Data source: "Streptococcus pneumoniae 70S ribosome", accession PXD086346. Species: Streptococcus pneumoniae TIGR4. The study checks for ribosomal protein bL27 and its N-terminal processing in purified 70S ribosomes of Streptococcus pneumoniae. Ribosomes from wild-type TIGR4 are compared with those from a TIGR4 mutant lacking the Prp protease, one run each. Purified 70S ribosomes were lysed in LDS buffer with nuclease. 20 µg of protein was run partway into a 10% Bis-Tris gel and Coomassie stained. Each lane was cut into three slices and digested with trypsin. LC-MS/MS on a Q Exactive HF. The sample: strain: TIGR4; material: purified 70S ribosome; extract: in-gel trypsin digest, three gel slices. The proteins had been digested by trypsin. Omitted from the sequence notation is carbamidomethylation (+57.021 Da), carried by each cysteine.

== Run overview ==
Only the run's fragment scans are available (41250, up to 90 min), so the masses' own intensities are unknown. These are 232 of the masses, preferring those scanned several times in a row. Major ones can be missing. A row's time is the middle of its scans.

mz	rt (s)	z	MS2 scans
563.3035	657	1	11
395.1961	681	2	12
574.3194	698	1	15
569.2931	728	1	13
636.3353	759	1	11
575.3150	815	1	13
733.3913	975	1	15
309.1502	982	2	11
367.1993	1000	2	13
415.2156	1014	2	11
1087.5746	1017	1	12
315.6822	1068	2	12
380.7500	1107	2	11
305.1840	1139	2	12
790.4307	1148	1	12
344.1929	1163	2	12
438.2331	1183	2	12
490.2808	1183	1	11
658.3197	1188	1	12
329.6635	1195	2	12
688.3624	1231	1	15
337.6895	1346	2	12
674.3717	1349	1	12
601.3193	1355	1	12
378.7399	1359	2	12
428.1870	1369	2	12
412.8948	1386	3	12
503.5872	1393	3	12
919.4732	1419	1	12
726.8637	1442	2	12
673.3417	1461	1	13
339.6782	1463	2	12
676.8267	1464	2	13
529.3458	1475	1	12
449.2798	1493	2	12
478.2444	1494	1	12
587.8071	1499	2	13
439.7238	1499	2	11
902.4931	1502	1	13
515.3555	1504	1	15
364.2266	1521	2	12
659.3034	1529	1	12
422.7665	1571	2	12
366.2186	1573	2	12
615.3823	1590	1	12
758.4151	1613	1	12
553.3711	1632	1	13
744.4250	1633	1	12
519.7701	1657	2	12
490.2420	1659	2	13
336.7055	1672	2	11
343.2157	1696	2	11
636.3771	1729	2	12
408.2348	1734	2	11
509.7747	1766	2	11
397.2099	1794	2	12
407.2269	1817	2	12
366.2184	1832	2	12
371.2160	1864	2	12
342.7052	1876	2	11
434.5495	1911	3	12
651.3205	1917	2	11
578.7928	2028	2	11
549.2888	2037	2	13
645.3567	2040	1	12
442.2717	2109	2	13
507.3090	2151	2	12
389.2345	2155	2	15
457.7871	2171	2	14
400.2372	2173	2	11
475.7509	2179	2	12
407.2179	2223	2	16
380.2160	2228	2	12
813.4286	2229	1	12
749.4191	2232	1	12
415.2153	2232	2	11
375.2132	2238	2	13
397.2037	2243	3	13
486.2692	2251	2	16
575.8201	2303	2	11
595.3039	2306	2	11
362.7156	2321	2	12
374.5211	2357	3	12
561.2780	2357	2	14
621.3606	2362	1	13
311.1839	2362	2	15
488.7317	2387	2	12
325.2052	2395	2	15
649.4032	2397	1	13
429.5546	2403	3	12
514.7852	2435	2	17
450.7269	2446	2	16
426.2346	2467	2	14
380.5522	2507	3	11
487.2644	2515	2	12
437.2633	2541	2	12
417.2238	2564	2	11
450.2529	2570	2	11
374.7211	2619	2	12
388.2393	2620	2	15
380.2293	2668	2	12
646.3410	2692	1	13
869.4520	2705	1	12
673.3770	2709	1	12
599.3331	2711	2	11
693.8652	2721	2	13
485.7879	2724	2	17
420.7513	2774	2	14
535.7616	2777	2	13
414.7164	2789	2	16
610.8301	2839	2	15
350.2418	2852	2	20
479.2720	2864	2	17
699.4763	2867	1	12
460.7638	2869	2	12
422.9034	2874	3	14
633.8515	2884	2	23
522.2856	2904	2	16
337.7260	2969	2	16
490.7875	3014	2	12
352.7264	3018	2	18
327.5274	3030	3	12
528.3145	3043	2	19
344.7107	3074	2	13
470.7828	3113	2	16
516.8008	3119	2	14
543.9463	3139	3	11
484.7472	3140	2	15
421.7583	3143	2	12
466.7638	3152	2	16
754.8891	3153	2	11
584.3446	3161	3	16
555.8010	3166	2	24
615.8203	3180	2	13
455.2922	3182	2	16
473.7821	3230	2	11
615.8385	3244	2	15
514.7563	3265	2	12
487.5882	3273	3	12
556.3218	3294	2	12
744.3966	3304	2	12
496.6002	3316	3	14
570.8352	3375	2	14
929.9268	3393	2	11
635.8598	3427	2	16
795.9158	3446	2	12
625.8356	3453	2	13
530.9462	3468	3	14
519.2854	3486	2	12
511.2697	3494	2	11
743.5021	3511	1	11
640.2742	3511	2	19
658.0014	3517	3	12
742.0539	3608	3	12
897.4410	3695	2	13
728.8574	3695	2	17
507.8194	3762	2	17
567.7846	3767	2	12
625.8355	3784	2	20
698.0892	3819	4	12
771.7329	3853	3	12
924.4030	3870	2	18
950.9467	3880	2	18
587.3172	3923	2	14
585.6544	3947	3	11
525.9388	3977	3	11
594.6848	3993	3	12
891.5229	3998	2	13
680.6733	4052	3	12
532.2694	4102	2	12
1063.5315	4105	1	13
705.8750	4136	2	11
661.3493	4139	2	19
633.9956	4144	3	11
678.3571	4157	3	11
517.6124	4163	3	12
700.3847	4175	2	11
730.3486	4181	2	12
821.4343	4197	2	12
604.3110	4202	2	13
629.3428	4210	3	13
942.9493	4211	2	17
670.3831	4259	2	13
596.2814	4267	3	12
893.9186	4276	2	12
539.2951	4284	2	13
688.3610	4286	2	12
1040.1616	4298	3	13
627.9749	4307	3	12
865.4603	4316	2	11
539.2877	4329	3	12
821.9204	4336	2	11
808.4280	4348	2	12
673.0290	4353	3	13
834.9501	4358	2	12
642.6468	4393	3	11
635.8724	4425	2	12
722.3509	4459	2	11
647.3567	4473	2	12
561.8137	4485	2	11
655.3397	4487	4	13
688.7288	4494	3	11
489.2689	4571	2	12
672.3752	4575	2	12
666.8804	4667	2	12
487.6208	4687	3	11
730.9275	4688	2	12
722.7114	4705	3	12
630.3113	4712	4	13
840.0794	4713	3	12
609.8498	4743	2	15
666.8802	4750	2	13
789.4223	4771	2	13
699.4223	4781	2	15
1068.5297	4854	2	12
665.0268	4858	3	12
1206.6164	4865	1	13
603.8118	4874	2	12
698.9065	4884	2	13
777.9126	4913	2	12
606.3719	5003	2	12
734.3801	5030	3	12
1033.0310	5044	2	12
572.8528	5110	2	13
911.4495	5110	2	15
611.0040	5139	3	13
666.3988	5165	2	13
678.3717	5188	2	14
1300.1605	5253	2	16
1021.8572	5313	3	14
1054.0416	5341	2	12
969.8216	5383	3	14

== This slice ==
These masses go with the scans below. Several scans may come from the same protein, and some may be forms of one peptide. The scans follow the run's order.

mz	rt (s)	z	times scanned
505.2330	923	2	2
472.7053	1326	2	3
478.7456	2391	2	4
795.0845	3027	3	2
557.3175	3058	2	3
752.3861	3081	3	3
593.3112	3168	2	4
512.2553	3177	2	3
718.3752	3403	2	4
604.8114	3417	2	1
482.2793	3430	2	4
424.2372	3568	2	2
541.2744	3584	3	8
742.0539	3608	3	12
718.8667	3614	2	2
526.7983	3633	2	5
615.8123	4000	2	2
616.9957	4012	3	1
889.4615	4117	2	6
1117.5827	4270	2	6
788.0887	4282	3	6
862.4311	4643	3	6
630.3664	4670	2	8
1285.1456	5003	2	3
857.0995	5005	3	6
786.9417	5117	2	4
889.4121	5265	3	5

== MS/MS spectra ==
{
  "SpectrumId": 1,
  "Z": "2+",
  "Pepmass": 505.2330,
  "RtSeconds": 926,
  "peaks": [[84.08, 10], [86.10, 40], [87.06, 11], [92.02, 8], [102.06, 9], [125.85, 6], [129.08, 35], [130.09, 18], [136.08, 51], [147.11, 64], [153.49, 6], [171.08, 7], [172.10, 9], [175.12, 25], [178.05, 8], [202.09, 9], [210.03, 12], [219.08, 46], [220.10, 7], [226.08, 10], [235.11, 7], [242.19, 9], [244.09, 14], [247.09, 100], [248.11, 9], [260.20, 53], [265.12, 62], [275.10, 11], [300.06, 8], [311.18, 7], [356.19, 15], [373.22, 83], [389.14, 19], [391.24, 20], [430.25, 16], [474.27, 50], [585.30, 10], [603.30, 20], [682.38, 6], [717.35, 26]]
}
Peak identities:
87.06	Imm-N
102.06	a1
136.08	Imm-Y
175.12	y1
226.08	internal-NE-18
244.09	internal-NE
265.12	a2
275.10	b2-18
356.19	y3-17
373.22	y3
389.14	b3-18
474.27	y4
585.30	y5-18
717.35	y6
Best match: EYNETPTR
Reliability: 0.99
Alternatives: none
Protein: Endolytic murein transglycosylase (mltG, Q8CYJ8)

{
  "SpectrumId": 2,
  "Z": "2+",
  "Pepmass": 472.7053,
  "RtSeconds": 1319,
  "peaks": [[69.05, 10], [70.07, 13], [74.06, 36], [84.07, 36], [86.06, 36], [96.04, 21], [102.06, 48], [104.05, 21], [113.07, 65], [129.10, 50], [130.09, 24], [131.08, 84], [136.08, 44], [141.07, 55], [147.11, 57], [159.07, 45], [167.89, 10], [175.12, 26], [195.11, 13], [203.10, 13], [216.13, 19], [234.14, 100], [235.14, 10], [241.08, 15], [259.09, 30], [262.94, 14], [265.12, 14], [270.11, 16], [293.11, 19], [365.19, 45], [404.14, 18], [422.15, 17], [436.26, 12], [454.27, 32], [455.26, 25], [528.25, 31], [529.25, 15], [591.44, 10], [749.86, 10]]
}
Peak identities:
74.06	Imm-T
102.06	Imm-E
104.05	Imm-M
129.10	y1-18
130.09	y1-17
131.08	a2
136.08	Imm-Y
141.07	b2-18
159.07	b2
216.13	y2-18
234.14	y2
241.08	internal-EE-18
259.09	internal-EE
265.12	internal-EY-28
270.11	b3-18
293.11	internal-EY
365.19	y3
528.25	y4
Best match: GTEEYMSK
Reliability: 0.99
Alternatives: none
Protein: Protein translocase subunit SecY (secY, A0A0H2UNE3)

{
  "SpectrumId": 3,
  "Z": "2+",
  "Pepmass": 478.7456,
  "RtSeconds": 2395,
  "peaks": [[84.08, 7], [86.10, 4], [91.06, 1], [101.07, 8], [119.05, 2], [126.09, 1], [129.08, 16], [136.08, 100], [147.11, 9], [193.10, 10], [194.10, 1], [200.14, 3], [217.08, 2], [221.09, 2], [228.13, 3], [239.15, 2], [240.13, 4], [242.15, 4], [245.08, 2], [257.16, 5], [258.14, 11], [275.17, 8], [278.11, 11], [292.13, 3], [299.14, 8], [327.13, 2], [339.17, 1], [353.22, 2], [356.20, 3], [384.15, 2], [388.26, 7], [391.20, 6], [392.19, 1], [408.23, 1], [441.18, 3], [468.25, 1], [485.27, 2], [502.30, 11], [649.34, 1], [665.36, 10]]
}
Peak identities:
84.08	Imm-K-17
86.10	Imm-L/I
101.07	a2
136.08	Imm-Y
147.11	y1
193.10	internal-GY-28
200.14	internal-NL-28
221.09	internal-GY
228.13	internal-NL
242.15	internal-LQ
257.16	y2-18
258.14	y2-17
275.17	y2
278.11	internal-YN
292.13	b3
299.14	internal-YY-28
327.13	internal-YY
356.20	internal-NLQ
384.15	internal-GYY
388.26	y3
391.20	internal-YNL
441.18	internal-YYN
502.30	y4
665.36	y5
Best match: AGYYNLQK
Reliability: 0.99
Alternatives: none
Protein: Endolytic murein transglycosylase (mltG, Q8CYJ8)

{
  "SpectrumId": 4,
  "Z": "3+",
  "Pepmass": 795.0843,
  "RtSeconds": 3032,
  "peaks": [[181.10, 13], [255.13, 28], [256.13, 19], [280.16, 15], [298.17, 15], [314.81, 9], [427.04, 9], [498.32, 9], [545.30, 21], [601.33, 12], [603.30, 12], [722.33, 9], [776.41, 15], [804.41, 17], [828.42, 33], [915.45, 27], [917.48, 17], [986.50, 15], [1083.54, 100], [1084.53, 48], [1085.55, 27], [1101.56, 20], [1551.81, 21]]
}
Peak identities:
280.16	b3-17
298.17	internal-PTV
545.30	y4
601.33	b12^2+
776.41	y15^2+
828.42	y7
915.45	y8
986.50	y9
1083.54	y10
Best match: KAPTVPTHPSQGVPASPADEIQR
Reliability: 0.90
Alternatives: none
Protein: Endolytic murein transglycosylase (mltG, Q8CYJ8)

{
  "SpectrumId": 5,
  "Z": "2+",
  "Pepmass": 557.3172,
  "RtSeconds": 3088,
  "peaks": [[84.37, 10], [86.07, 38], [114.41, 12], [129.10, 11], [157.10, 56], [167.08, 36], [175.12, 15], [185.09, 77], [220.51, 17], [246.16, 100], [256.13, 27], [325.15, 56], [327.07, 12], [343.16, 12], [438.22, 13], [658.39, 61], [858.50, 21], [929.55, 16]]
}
Peak identities:
129.10	a2
157.10	b2
175.12	y1
343.16	internal-VADG
658.39	y6
Best match: GVEVADGVVIR
Reliability: 0.90
Alternatives: none
Protein: a variant or close relative of Glycogen biosynthesis protein GlgD (glgD, A0A0H2UQ67)

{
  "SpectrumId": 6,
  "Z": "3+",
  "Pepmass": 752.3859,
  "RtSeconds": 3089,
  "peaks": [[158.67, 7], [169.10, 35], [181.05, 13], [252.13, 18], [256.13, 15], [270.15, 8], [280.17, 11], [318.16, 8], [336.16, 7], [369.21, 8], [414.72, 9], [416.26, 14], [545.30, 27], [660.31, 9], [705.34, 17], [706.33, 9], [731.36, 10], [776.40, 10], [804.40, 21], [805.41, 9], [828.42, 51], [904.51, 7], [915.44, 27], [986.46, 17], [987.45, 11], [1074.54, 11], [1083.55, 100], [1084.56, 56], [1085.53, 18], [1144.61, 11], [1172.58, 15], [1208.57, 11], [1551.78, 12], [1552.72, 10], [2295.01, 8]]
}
Compared with scan 4, the neutral mass is about 128.10 Da lighter. The peaks in common include that scan's y4, y7, y8, y10 and y15^2+.
Peak identities:
169.10	b2
252.13	b3-18
256.13	internal-PAS
270.15	b3
336.16	internal-PTH
414.72	y7^2+
416.26	y3
545.30	y4
731.36	y6
776.40	y15^2+
828.42	y7
915.44	y8
1083.55	y10
1144.61	a12
1172.58	b12
1551.78	y15
Best match: APTVPTHPSQGVPASPADEIQR
Reliability: 0.90
Alternatives: none
Protein: Endolytic murein transglycosylase (mltG, Q8CYJ8)

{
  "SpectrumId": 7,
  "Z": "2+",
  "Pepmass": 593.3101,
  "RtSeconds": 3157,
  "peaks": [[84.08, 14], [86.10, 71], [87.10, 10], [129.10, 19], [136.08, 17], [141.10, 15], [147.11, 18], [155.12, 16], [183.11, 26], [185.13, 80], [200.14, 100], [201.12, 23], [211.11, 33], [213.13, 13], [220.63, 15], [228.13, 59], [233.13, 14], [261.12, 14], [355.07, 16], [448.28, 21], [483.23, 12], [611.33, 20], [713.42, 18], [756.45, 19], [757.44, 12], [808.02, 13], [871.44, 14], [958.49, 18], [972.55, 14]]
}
Peak identities:
84.08	Imm-K-17
86.10	Imm-L/I
87.10	Imm-L/I 13C
129.10	y1-18
136.08	Imm-Y
147.11	y1
183.11	internal-LS-18
200.14	a2
201.12	internal-LS
211.11	b2-17
228.13	b2
233.13	internal-PY-28
261.12	internal-PY
448.28	y4
611.33	y5
871.44	y7
958.49	y8
Best match: NLSPYYSTIK
Reliability: 0.99
Alternatives: none
Protein: a variant or close relative of Endolytic murein transglycosylase (mltG, Q8CYJ8)

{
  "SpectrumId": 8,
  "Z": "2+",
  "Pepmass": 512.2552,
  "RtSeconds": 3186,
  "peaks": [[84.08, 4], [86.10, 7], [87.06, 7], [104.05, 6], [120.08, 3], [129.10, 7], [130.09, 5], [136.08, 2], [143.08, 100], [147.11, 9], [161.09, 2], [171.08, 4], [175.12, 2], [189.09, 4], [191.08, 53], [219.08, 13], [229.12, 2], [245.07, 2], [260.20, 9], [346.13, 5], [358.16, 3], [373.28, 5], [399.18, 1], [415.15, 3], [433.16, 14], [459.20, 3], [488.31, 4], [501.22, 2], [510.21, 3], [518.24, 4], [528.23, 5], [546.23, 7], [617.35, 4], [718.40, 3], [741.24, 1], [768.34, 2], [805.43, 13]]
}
Peak identities:
84.08	Imm-K-17
86.10	Imm-L/I
104.05	Imm-M
129.10	y1-18
130.09	y1-17
147.11	y1
161.09	internal-ST-28
171.08	internal-ST-18
189.09	internal-ST
191.08	a2
219.08	b2
229.12	internal-DL
245.07	internal-ED
260.20	y2
346.13	internal-TED
358.16	internal-EDL
373.28	y3
433.16	internal-STED
488.31	y4
617.35	y5
718.40	y6
805.43	y7
Best match: SMSTEDLLK
Reliability: 0.70
Alternatives: SMSTEDIIK (0.30)
Protein: Endolytic murein transglycosylase (mltG, Q8CYJ8)

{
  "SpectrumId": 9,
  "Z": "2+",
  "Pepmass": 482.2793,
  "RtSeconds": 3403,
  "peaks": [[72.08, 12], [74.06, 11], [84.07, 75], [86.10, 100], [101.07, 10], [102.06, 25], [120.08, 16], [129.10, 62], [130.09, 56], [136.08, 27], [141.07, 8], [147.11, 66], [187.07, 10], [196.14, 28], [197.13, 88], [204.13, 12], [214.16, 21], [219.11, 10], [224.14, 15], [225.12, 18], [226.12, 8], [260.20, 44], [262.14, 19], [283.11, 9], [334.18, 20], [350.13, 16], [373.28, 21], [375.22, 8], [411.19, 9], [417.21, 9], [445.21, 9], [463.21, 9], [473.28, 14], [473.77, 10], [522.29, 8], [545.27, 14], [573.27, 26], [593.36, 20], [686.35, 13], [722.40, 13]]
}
Peak identities:
86.10	Imm-L/I
101.07	a1
102.06	Imm-E
130.09	y1-17
136.08	Imm-Y
147.11	y1
187.07	internal-EG
214.16	a2
224.14	b2-18
225.12	b2-17
260.20	y2
334.18	internal-GYL
350.13	internal-EGY
373.28	y3
411.19	b4-17
473.28	precursor-18^2+
473.77	precursor-17^2+
573.27	b5-18
593.36	y5
686.35	b6-18
722.40	y6
Best match: QLEGYLLK
Reliability: 0.99
Alternatives: none
Protein: Protein translocase subunit SecY (secY, A0A0H2UNE3)

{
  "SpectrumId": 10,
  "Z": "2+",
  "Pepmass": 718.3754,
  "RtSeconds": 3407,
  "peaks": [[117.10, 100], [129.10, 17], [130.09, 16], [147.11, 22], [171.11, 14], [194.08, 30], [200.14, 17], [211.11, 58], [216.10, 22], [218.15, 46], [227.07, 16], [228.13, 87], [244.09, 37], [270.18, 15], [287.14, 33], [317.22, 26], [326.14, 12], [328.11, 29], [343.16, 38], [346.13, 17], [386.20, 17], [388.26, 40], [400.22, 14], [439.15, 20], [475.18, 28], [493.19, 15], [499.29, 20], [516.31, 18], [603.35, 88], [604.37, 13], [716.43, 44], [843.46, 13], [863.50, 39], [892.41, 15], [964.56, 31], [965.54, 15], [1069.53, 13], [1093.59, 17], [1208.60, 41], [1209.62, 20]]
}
Peak identities:
129.10	y1-18
130.09	y1-17
147.11	y1
171.11	internal-AV
200.14	a2
211.11	b2-17
216.10	internal-SQ
218.15	y2
228.13	b2
244.09	internal-QD
287.14	internal-SQA
317.22	y3
326.14	b3-17
328.11	internal-DET-18
343.16	b3
346.13	internal-DET
386.20	internal-SQAV
388.26	y4
400.22	internal-ISQA
499.29	y5-17
516.31	y5
603.35	y6
716.43	y7
863.50	y8
964.56	y9
1093.59	y10
1208.60	y11
Best match: VQDETFISQAVAK
Reliability: 0.99
Alternatives: none
Protein: Endolytic murein transglycosylase (mltG, Q8CYJ8)

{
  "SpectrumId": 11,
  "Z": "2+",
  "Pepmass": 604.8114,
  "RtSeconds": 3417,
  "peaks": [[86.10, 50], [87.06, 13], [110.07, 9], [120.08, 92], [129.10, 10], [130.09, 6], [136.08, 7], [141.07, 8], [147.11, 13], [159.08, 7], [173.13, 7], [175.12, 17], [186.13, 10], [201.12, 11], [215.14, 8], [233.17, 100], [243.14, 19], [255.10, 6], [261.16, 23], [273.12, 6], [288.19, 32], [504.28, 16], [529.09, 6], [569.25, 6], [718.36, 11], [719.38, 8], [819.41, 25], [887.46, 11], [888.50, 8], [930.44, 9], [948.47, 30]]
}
Peak identities:
86.10	Imm-L/I
120.08	Imm-F
175.12	y1
215.14	internal-LE-28
233.17	a2
243.14	internal-LE
261.16	b2
504.28	y4
718.36	y6
819.41	y7
930.44	y8-18
948.47	y8
Best match: FLETDVSEIR
Reliability: 0.90
Alternatives: none
Protein: UDP-glucose 4-epimerase (cap4J, A0A0H2UNF8)

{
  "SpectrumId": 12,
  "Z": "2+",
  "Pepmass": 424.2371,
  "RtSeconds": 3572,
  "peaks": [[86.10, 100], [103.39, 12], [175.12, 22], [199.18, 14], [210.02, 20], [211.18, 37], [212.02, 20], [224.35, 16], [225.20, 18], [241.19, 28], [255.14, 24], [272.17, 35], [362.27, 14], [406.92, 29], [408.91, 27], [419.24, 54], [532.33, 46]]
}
Peak identities:
86.10	Imm-L/I
175.12	y1
255.14	y2-17
272.17	y2
419.24	y3
532.33	y4
Best match: DSLLFPR
Reliability: 0.70
Alternatives: DSILFPR (0.30)
Protein: Glycogen biosynthesis protein GlgD (glgD, A0A0H2UQ67)

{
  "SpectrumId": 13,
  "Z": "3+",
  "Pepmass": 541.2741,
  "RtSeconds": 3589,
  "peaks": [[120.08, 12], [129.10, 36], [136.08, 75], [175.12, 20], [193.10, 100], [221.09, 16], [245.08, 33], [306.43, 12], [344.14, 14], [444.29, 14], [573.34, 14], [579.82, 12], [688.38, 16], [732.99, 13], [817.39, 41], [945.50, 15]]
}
Peak identities:
136.08	Imm-Y
175.12	y1
193.10	a2
221.09	b2
245.08	internal-DE
344.14	internal-DEV
444.29	y4
573.34	y5
817.39	y7
945.50	y8
Best match: GYDEVLKEDEAVVR
Reliability: 0.99
Alternatives: none
Protein: Endolytic murein transglycosylase (mltG, Q8CYJ8)

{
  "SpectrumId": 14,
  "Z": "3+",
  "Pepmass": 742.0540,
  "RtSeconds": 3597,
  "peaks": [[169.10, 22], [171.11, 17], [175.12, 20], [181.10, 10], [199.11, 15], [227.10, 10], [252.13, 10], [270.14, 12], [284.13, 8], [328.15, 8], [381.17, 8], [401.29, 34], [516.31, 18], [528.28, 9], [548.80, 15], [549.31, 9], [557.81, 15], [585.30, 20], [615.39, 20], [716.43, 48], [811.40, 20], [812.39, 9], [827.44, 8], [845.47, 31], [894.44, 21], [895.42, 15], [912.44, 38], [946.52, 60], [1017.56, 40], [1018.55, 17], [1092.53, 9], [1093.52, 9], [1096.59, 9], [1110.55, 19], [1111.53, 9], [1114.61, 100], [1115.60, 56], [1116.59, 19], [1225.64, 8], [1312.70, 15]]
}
Peak identities:
169.10	internal-PA
171.11	internal-TP-28
175.12	y1
181.10	internal-TP-18
199.11	internal-TP
227.10	internal-PE
284.13	internal-GPE
328.15	internal-PET
401.29	y3
516.31	y4
528.28	b5
548.80	y10-18^2+
557.81	y10^2+
585.30	b6
615.39	y5
716.43	y6
811.40	b8
845.47	y7
894.44	b9-18
895.42	b9-17
912.44	b9
946.52	y8
1017.56	y9
1092.53	b11-18
1093.52	b11-17
1110.55	b11
1114.61	y10
1312.70	y12
Best match: KAEQAGPETPTPATETVDIIR
Reliability: 0.99
Alternatives: none
Protein: Endolytic murein transglycosylase (mltG, Q8CYJ8)

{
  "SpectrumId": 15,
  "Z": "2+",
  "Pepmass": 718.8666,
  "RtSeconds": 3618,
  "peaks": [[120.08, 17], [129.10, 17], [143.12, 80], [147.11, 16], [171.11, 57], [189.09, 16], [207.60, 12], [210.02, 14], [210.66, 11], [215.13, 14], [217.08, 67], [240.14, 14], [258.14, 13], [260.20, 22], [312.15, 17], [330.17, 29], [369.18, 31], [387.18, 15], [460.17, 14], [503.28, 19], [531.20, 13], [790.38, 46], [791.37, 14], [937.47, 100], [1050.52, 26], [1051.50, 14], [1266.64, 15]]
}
Peak identities:
120.08	Imm-F
129.10	y1-18
143.12	a2
147.11	y1
171.11	b2
189.09	internal-SE-28
217.08	internal-SE
240.14	b3-18
258.14	b3
260.20	y2
312.15	internal-SEI-18
330.17	internal-SEI
369.18	b4-18
387.18	b4
460.17	internal-SEQD
503.28	y4
790.38	y7
937.47	y8
1050.52	y9
1266.64	y11
Best match: AVSEIFASEQDIK
Reliability: 0.99
Alternatives: none
Protein: UDP-glucose 4-epimerase (cap4J, A0A0H2UNF8)

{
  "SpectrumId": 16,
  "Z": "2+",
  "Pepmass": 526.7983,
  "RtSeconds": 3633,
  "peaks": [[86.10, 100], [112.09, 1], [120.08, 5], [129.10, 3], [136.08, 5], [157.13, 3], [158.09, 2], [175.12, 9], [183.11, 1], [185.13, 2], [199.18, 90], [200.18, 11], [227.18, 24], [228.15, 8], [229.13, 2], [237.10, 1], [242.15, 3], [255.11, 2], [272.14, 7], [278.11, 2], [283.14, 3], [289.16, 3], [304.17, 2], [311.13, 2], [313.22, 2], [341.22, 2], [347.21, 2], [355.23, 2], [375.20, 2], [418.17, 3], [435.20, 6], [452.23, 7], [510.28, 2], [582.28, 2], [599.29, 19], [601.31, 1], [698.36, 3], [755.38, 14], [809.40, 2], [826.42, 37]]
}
Peak identities:
86.10	Imm-L/I
112.09	Imm-R-17
120.08	Imm-F
136.08	Imm-Y
157.13	internal-IA-28
158.09	y1-17
175.12	y1
185.13	internal-IA
199.18	a2
227.18	b2
242.15	internal-IAG
272.14	y2-17
278.11	internal-YN
289.16	y2
304.17	internal-GVF
341.22	internal-IAGV
355.23	b4
375.20	internal-AGVF
435.20	y3-17
599.29	y4
698.36	y5
755.38	y6
809.40	y7-17
826.42	y7
Best match: LIAGVFYNR
Reliability: 0.99
Alternatives: none
Protein: Endolytic murein transglycosylase (mltG, Q8CYJ8)

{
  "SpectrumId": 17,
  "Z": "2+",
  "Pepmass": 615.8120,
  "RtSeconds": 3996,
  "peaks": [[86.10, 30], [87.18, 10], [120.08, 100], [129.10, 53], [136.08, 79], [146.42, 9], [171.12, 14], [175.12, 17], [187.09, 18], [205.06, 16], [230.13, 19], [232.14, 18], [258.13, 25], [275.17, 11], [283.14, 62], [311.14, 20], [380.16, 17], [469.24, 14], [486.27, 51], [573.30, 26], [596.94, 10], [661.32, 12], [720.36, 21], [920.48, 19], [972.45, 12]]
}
Peak identities:
86.10	Imm-L/I
120.08	Imm-F
129.10	y1-18
136.08	Imm-Y
275.17	y2
283.14	a2
311.14	b2
380.16	b3-18
469.24	y4-17
486.27	y4
573.30	y5
720.36	y6
920.48	y8
Best match: FYSLFSPNQK
Reliability: 0.99
Alternatives: none
Protein: Glycogen biosynthesis protein GlgD (glgD, A0A0H2UQ67)

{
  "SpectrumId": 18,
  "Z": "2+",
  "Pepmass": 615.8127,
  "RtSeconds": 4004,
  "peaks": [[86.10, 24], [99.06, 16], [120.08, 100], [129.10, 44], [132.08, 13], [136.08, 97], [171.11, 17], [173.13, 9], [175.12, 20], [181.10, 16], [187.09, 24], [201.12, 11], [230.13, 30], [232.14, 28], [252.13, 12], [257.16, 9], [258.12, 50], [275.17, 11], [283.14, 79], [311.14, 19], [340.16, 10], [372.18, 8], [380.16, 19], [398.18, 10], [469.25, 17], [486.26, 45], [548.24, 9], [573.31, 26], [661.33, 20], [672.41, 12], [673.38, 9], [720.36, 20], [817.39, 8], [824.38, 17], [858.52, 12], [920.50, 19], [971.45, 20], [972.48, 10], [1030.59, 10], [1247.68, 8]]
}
The same precursor as scan 17 and at about the same time. Shared peaks include scan 17's b2, y2, y4, y5, y6 and y8.
Peak identities:
86.10	Imm-L/I
120.08	Imm-F
129.10	y1-18
136.08	Imm-Y
257.16	y2-18
275.17	y2
283.14	a2
311.14	b2
340.16	internal-PNQ
372.18	y3-17
380.16	b3-18
398.18	b3
469.25	y4-17
486.26	y4
573.31	y5
720.36	y6
824.38	b7-18
920.50	y8
Best match: FYSLFSPNQK
Reliability: 0.99
Alternatives: none
Protein: Glycogen biosynthesis protein GlgD (glgD, A0A0H2UQ67)

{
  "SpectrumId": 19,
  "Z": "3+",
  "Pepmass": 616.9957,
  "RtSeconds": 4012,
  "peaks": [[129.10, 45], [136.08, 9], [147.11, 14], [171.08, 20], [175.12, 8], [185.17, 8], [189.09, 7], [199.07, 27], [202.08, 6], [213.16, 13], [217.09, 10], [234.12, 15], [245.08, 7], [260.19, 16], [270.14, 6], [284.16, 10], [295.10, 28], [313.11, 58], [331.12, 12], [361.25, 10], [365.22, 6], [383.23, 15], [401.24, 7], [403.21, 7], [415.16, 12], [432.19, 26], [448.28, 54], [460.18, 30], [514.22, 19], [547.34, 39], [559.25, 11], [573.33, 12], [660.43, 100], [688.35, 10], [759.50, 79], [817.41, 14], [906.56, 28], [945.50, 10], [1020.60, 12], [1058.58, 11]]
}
Compared with scan 13, this peptide measures about 227.16 Da heavier. Shared peaks include scan 13's y1, y5, y7 and y8.
Peak identities:
136.08	Imm-Y
175.12	y1
573.33	y5
688.35	y6
817.41	y7
945.50	y8
1058.58	y9
Best match: VKGYDEVLKEDEAVVR
Reliability: 0.90
Alternatives: none
Protein: Endolytic murein transglycosylase (mltG, Q8CYJ8)

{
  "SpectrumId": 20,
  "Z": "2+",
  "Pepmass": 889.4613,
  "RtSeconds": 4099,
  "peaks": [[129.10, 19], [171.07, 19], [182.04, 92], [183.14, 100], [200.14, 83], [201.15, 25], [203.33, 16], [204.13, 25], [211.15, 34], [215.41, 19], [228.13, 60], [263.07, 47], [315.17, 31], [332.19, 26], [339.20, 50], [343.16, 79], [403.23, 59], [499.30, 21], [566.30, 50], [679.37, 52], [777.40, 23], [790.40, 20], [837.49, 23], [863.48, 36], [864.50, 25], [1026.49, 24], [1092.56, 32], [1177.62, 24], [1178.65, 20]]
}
Peak identities:
129.10	y1-18
204.13	y2
263.07	b2
315.17	y3-17
332.19	y3
339.20	internal-PLQ
403.23	y4
566.30	y5
679.37	y6
863.48	y8
Best match: DM[Oxidation]PLQSNIAILYAQGK
Reliability: 0.90
Alternatives: none
Protein: Endolytic murein transglycosylase (mltG, Q8CYJ8)

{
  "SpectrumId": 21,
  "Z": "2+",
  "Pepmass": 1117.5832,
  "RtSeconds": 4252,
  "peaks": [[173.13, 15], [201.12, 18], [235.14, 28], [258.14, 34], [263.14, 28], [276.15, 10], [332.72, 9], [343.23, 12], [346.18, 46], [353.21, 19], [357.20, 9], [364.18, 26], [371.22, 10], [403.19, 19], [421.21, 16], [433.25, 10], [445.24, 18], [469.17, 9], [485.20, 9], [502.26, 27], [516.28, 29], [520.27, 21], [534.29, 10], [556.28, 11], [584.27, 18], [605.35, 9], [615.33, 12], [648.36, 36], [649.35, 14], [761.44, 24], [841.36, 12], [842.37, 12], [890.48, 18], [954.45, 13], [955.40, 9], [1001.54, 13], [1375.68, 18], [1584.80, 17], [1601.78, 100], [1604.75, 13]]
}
Peak identities:
173.13	internal-VT-28
201.12	internal-VT
235.14	a2
258.14	y2-18
263.14	b2
276.15	y2
346.18	b3-18
364.18	b3
371.22	y3-18
445.24	b4-18
485.20	internal-PEGSN
502.26	b5-18
520.27	b5
584.27	internal-PEGSNV
648.36	y6
761.44	y7
890.48	y8
1375.68	y13
1584.80	y15-17
1601.78	y15
Best match: YVTVGIPEGSNVQEIGTTLEK
Reliability: 0.90
Alternatives: none
Protein: Endolytic murein transglycosylase (mltG, Q8CYJ8)

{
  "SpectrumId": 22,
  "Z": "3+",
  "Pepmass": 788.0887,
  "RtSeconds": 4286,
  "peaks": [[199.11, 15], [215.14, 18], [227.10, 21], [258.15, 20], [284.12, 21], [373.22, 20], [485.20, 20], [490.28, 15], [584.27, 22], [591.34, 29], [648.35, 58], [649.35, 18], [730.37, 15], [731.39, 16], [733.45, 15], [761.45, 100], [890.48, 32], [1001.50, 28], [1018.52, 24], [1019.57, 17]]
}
Peak identities:
215.14	internal-TL
258.15	y2-18
373.22	b3-18
490.28	y4
591.34	b5
648.35	y6
733.45	a7
761.45	b7
890.48	y8
1001.50	y9-17
1018.52	y9
Best match: KYVTVGIPEGSNVQEIGTTLEK
Reliability: 0.90
Alternatives: none
Protein: Endolytic murein transglycosylase (mltG, Q8CYJ8)

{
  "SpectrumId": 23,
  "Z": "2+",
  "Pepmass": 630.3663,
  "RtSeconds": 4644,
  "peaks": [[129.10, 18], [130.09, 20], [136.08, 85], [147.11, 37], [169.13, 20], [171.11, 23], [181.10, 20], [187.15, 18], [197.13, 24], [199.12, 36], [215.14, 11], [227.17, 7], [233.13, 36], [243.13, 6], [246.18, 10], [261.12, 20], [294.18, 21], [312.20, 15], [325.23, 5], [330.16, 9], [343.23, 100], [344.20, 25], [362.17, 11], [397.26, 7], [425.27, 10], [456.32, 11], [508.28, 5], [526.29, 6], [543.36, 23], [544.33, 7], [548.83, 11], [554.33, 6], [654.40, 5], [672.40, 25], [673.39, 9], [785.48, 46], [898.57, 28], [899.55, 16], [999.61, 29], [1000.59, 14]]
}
Peak identities:
129.10	y1-18
130.09	y1-17
136.08	Imm-Y
147.11	y1
169.13	internal-PV-28
187.15	internal-TL-28
197.13	internal-PV
215.14	internal-TL
227.17	internal-LL
233.13	a2
243.13	internal-LE
246.18	y2
261.12	b2
325.23	y3-18
330.16	internal-LES
343.23	y3
362.17	b3
456.32	y4
543.36	y5
548.83	y10^2+
672.40	y6
785.48	y7
898.57	y8
999.61	y9
Best match: YPTLLESLPVK
Reliability: 0.99
Alternatives: none
Protein: Endolytic murein transglycosylase (mltG, Q8CYJ8)

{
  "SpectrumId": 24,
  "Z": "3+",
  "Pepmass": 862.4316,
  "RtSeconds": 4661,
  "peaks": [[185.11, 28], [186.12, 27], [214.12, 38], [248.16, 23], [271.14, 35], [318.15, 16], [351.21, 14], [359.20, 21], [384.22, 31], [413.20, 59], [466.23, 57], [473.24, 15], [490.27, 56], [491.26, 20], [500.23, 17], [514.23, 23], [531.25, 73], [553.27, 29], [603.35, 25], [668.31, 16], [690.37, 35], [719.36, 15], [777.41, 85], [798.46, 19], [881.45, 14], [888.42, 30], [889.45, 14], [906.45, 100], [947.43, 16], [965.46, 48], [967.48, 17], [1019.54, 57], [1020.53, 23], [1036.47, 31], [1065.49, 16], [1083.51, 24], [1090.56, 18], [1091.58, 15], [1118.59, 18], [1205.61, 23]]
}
Peak identities:
186.12	a2
214.12	b2
248.16	y2
271.14	b3
318.15	internal-GLM[Oxidation]
351.21	internal-PGPV
359.20	y3-17
384.22	b4
413.20	internal-PSLD
466.23	internal-PGPVD
473.24	y4-17
490.27	y4
514.23	b5-17
531.25	b5
603.35	y5
668.31	b7-17
690.37	y6
777.41	y7
881.45	b9
888.42	y8-18
906.45	y8
1019.54	y9
1065.49	b11-18
1083.51	b11
1090.56	y10
1205.61	y11
Best match: NVGLM[Oxidation]PGPVDSPSLDAIESSINQTK
Reliability: 0.99
Alternatives: none
Protein: Endolytic murein transglycosylase (mltG, Q8CYJ8)

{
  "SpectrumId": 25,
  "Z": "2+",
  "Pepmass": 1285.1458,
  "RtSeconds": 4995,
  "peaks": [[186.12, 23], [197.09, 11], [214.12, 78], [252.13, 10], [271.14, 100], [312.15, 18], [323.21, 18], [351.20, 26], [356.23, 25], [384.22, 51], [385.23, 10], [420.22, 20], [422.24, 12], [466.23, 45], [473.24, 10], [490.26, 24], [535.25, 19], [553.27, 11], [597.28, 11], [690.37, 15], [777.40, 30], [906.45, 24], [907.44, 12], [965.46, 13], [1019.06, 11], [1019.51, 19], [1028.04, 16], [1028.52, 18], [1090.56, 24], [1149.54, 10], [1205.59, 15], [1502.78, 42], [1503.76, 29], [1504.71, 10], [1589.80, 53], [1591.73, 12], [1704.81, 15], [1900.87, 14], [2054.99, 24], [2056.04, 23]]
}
Against scan 24, this peptide measures about 16.00 Da lighter. The peaks in common include scan 24's b3, b4, y4, y6, y7, y8, y10 and y11.
Peak identities:
186.12	a2
197.09	b2-17
214.12	b2
252.13	internal-PGP
271.14	b3
312.15	internal-PVD
351.20	internal-PGPV
356.23	a4
384.22	b4
473.24	y4-17
490.26	y4
690.37	y6
777.40	y7
906.45	y8
1019.51	y20-17^2+
1090.56	y10
1205.59	y11
1502.78	y14
1589.80	y15
1704.81	y16
2054.99	y20
Best match: NVGLMPGPVDSPSLDAIESSINQTK
Reliability: 0.99
Alternatives: none
Protein: Endolytic murein transglycosylase (mltG, Q8CYJ8)

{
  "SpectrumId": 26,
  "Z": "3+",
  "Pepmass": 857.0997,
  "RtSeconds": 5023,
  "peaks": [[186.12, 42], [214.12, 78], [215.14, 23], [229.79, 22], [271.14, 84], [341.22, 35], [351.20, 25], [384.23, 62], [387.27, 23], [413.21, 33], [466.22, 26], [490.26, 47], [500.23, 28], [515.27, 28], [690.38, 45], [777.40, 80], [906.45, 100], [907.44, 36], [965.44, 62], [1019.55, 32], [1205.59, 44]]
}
The same neutral mass as scan 25, at another charge and at about the same time. Recurring here: scan 25's b2, b3, b4, y4, y6, y7, y8 and y11.
Peak identities:
186.12	a2
214.12	b2
271.14	b3
351.20	internal-PGPV
384.23	b4
490.26	y4
515.27	b5
690.38	y6
777.40	y7
906.45	y8
1019.55	y9
1205.59	y11
Best match: NVGLMPGPVDSPSLDAIESSINQTK
Reliability: 0.90
Alternatives: none
Protein: Endolytic murein transglycosylase (mltG, Q8CYJ8)

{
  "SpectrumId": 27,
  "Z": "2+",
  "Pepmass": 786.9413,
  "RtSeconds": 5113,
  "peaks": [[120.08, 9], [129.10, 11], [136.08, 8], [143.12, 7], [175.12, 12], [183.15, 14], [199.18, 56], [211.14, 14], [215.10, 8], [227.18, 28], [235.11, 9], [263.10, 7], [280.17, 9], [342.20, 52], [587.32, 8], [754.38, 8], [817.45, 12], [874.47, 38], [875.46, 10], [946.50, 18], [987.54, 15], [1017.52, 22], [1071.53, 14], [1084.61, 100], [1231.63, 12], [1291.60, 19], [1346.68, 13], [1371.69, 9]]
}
Peak identities:
120.08	Imm-F
175.12	y1
199.18	a2
227.18	b2
342.20	b3
587.32	y6
874.47	y9
987.54	y10
1084.61	y11
1346.68	y13
Best match: LIDFPLSSLANAGVR
Reliability: 0.99
Alternatives: none
Protein: Glycogen biosynthesis protein GlgD (glgD, A0A0H2UQ67)

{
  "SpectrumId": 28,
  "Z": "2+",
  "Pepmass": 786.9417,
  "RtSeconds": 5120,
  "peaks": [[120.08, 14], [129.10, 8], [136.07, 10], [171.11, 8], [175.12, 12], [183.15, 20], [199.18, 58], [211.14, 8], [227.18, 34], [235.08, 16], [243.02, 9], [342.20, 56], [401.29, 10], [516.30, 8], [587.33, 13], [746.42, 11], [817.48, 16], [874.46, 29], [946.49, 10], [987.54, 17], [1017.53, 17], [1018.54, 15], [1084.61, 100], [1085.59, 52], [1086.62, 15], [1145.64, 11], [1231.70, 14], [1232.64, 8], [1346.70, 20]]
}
The same precursor as scan 27 and at about the same time. Recurring here: scan 27's b2, b3, y1, y6, y9, y10, y11 and y13.
Peak identities:
120.08	Imm-F
175.12	y1
183.15	internal-PL-28
199.18	a2
211.14	internal-PL
227.18	b2
342.20	b3
587.33	y6
874.46	y9
987.54	y10
1084.61	y11
1231.70	y12
1346.70	y13
Best match: LIDFPLSSLANAGVR
Reliability: 0.99
Alternatives: none
Protein: Glycogen biosynthesis protein GlgD (glgD, A0A0H2UQ67)

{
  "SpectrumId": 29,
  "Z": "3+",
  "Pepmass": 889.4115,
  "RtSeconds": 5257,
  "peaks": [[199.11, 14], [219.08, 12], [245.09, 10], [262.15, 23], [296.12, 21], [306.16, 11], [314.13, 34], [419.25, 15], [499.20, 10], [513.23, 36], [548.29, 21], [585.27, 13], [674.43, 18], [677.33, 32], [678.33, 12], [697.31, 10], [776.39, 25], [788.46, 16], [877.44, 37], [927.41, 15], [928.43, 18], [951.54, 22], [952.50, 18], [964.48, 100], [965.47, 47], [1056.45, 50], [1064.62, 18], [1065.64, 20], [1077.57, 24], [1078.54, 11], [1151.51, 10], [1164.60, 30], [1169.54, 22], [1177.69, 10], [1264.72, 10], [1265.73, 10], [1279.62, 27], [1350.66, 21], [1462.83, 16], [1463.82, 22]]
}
Peak identities:
199.11	b2
219.08	internal-M[Oxidation]A
296.12	internal-EPS-18
306.16	y2
314.13	internal-EPS
419.25	y3
513.23	b5
548.29	y4
677.33	y5
697.31	b7
776.39	y6
877.44	y7
927.41	b9
964.48	y8
1056.45	b10
1077.57	y9
1151.51	b11-18
1164.60	y10
1169.54	b11
1279.62	y11
1350.66	y12
Best match: TPANEPSTEELM[Oxidation]ADSLSTVEEIMR
Reliability: 0.99
Alternatives: none
Protein: a variant or close relative of Endolytic murein transglycosylase (mltG, Q8CYJ8)

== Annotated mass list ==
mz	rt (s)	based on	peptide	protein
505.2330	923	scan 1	EYNETPTR	mltG
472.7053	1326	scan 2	GTEEYMSK	secY
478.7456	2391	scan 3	AGYYNLQK	mltG
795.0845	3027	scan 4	KAPTVPTHPSQGVPASPADEIQR	mltG
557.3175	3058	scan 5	GVEVADGVVIR	a variant or close relative of glgD
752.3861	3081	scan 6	APTVPTHPSQGVPASPADEIQR	mltG
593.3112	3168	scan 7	NLSPYYSTIK	a variant or close relative of mltG
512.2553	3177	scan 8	SMSTEDLLK (I or L uncertain)	mltG
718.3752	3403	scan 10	VQDETFISQAVAK	mltG
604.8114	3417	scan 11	FLETDVSEIR	cap4J
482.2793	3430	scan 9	QLEGYLLK	secY
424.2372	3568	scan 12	DSLLFPR (I or L uncertain)	glgD
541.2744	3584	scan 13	GYDEVLKEDEAVVR	mltG
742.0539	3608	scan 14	KAEQAGPETPTPATETVDIIR	mltG
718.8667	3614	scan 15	AVSEIFASEQDIK	cap4J
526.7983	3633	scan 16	LIAGVFYNR	mltG
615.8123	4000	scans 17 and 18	FYSLFSPNQK	glgD
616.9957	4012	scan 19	VKGYDEVLKEDEAVVR	mltG
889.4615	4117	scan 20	DM[Oxidation]PLQSNIAILYAQGK	mltG
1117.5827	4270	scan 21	YVTVGIPEGSNVQEIGTTLEK	mltG
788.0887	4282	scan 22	KYVTVGIPEGSNVQEIGTTLEK	mltG
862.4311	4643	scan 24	NVGLM[Oxidation]PGPVDSPSLDAIESSINQTK	mltG
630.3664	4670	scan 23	YPTLLESLPVK	mltG
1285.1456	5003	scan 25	NVGLMPGPVDSPSLDAIESSINQTK	mltG
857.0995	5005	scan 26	NVGLMPGPVDSPSLDAIESSINQTK	mltG
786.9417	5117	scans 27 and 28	LIDFPLSSLANAGVR	glgD
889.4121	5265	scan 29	TPANEPSTEELM[Oxidation]ADSLSTVEEIMR	a variant or close relative of mltG

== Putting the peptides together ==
- Scans 1, 3, 4, 6, 7, 8, 10, 13, 14, 16, 19, 20, 21, 22, 23, 24, 25, 26 and 29: 17 peptides of Endolytic murein transglycosylase (mltG, Q8CYJ8) or of its close relatives.
- Scans 2 and 9: 2 peptides of Protein translocase subunit SecY (secY, A0A0H2UNE3). These scans cover residues 358-365 and 418-425 of its 436 residues.
- Scans 5, 12, 17, 18, 27 and 28: 4 peptides of Glycogen biosynthesis protein GlgD (glgD, A0A0H2UQ67) or of its close relatives.
- Scans 11 and 15: 2 peptides of UDP-glucose 4-epimerase (cap4J, A0A0H2UNF8). These scans cover residues 26-35 and 245-257 of its 351 residues.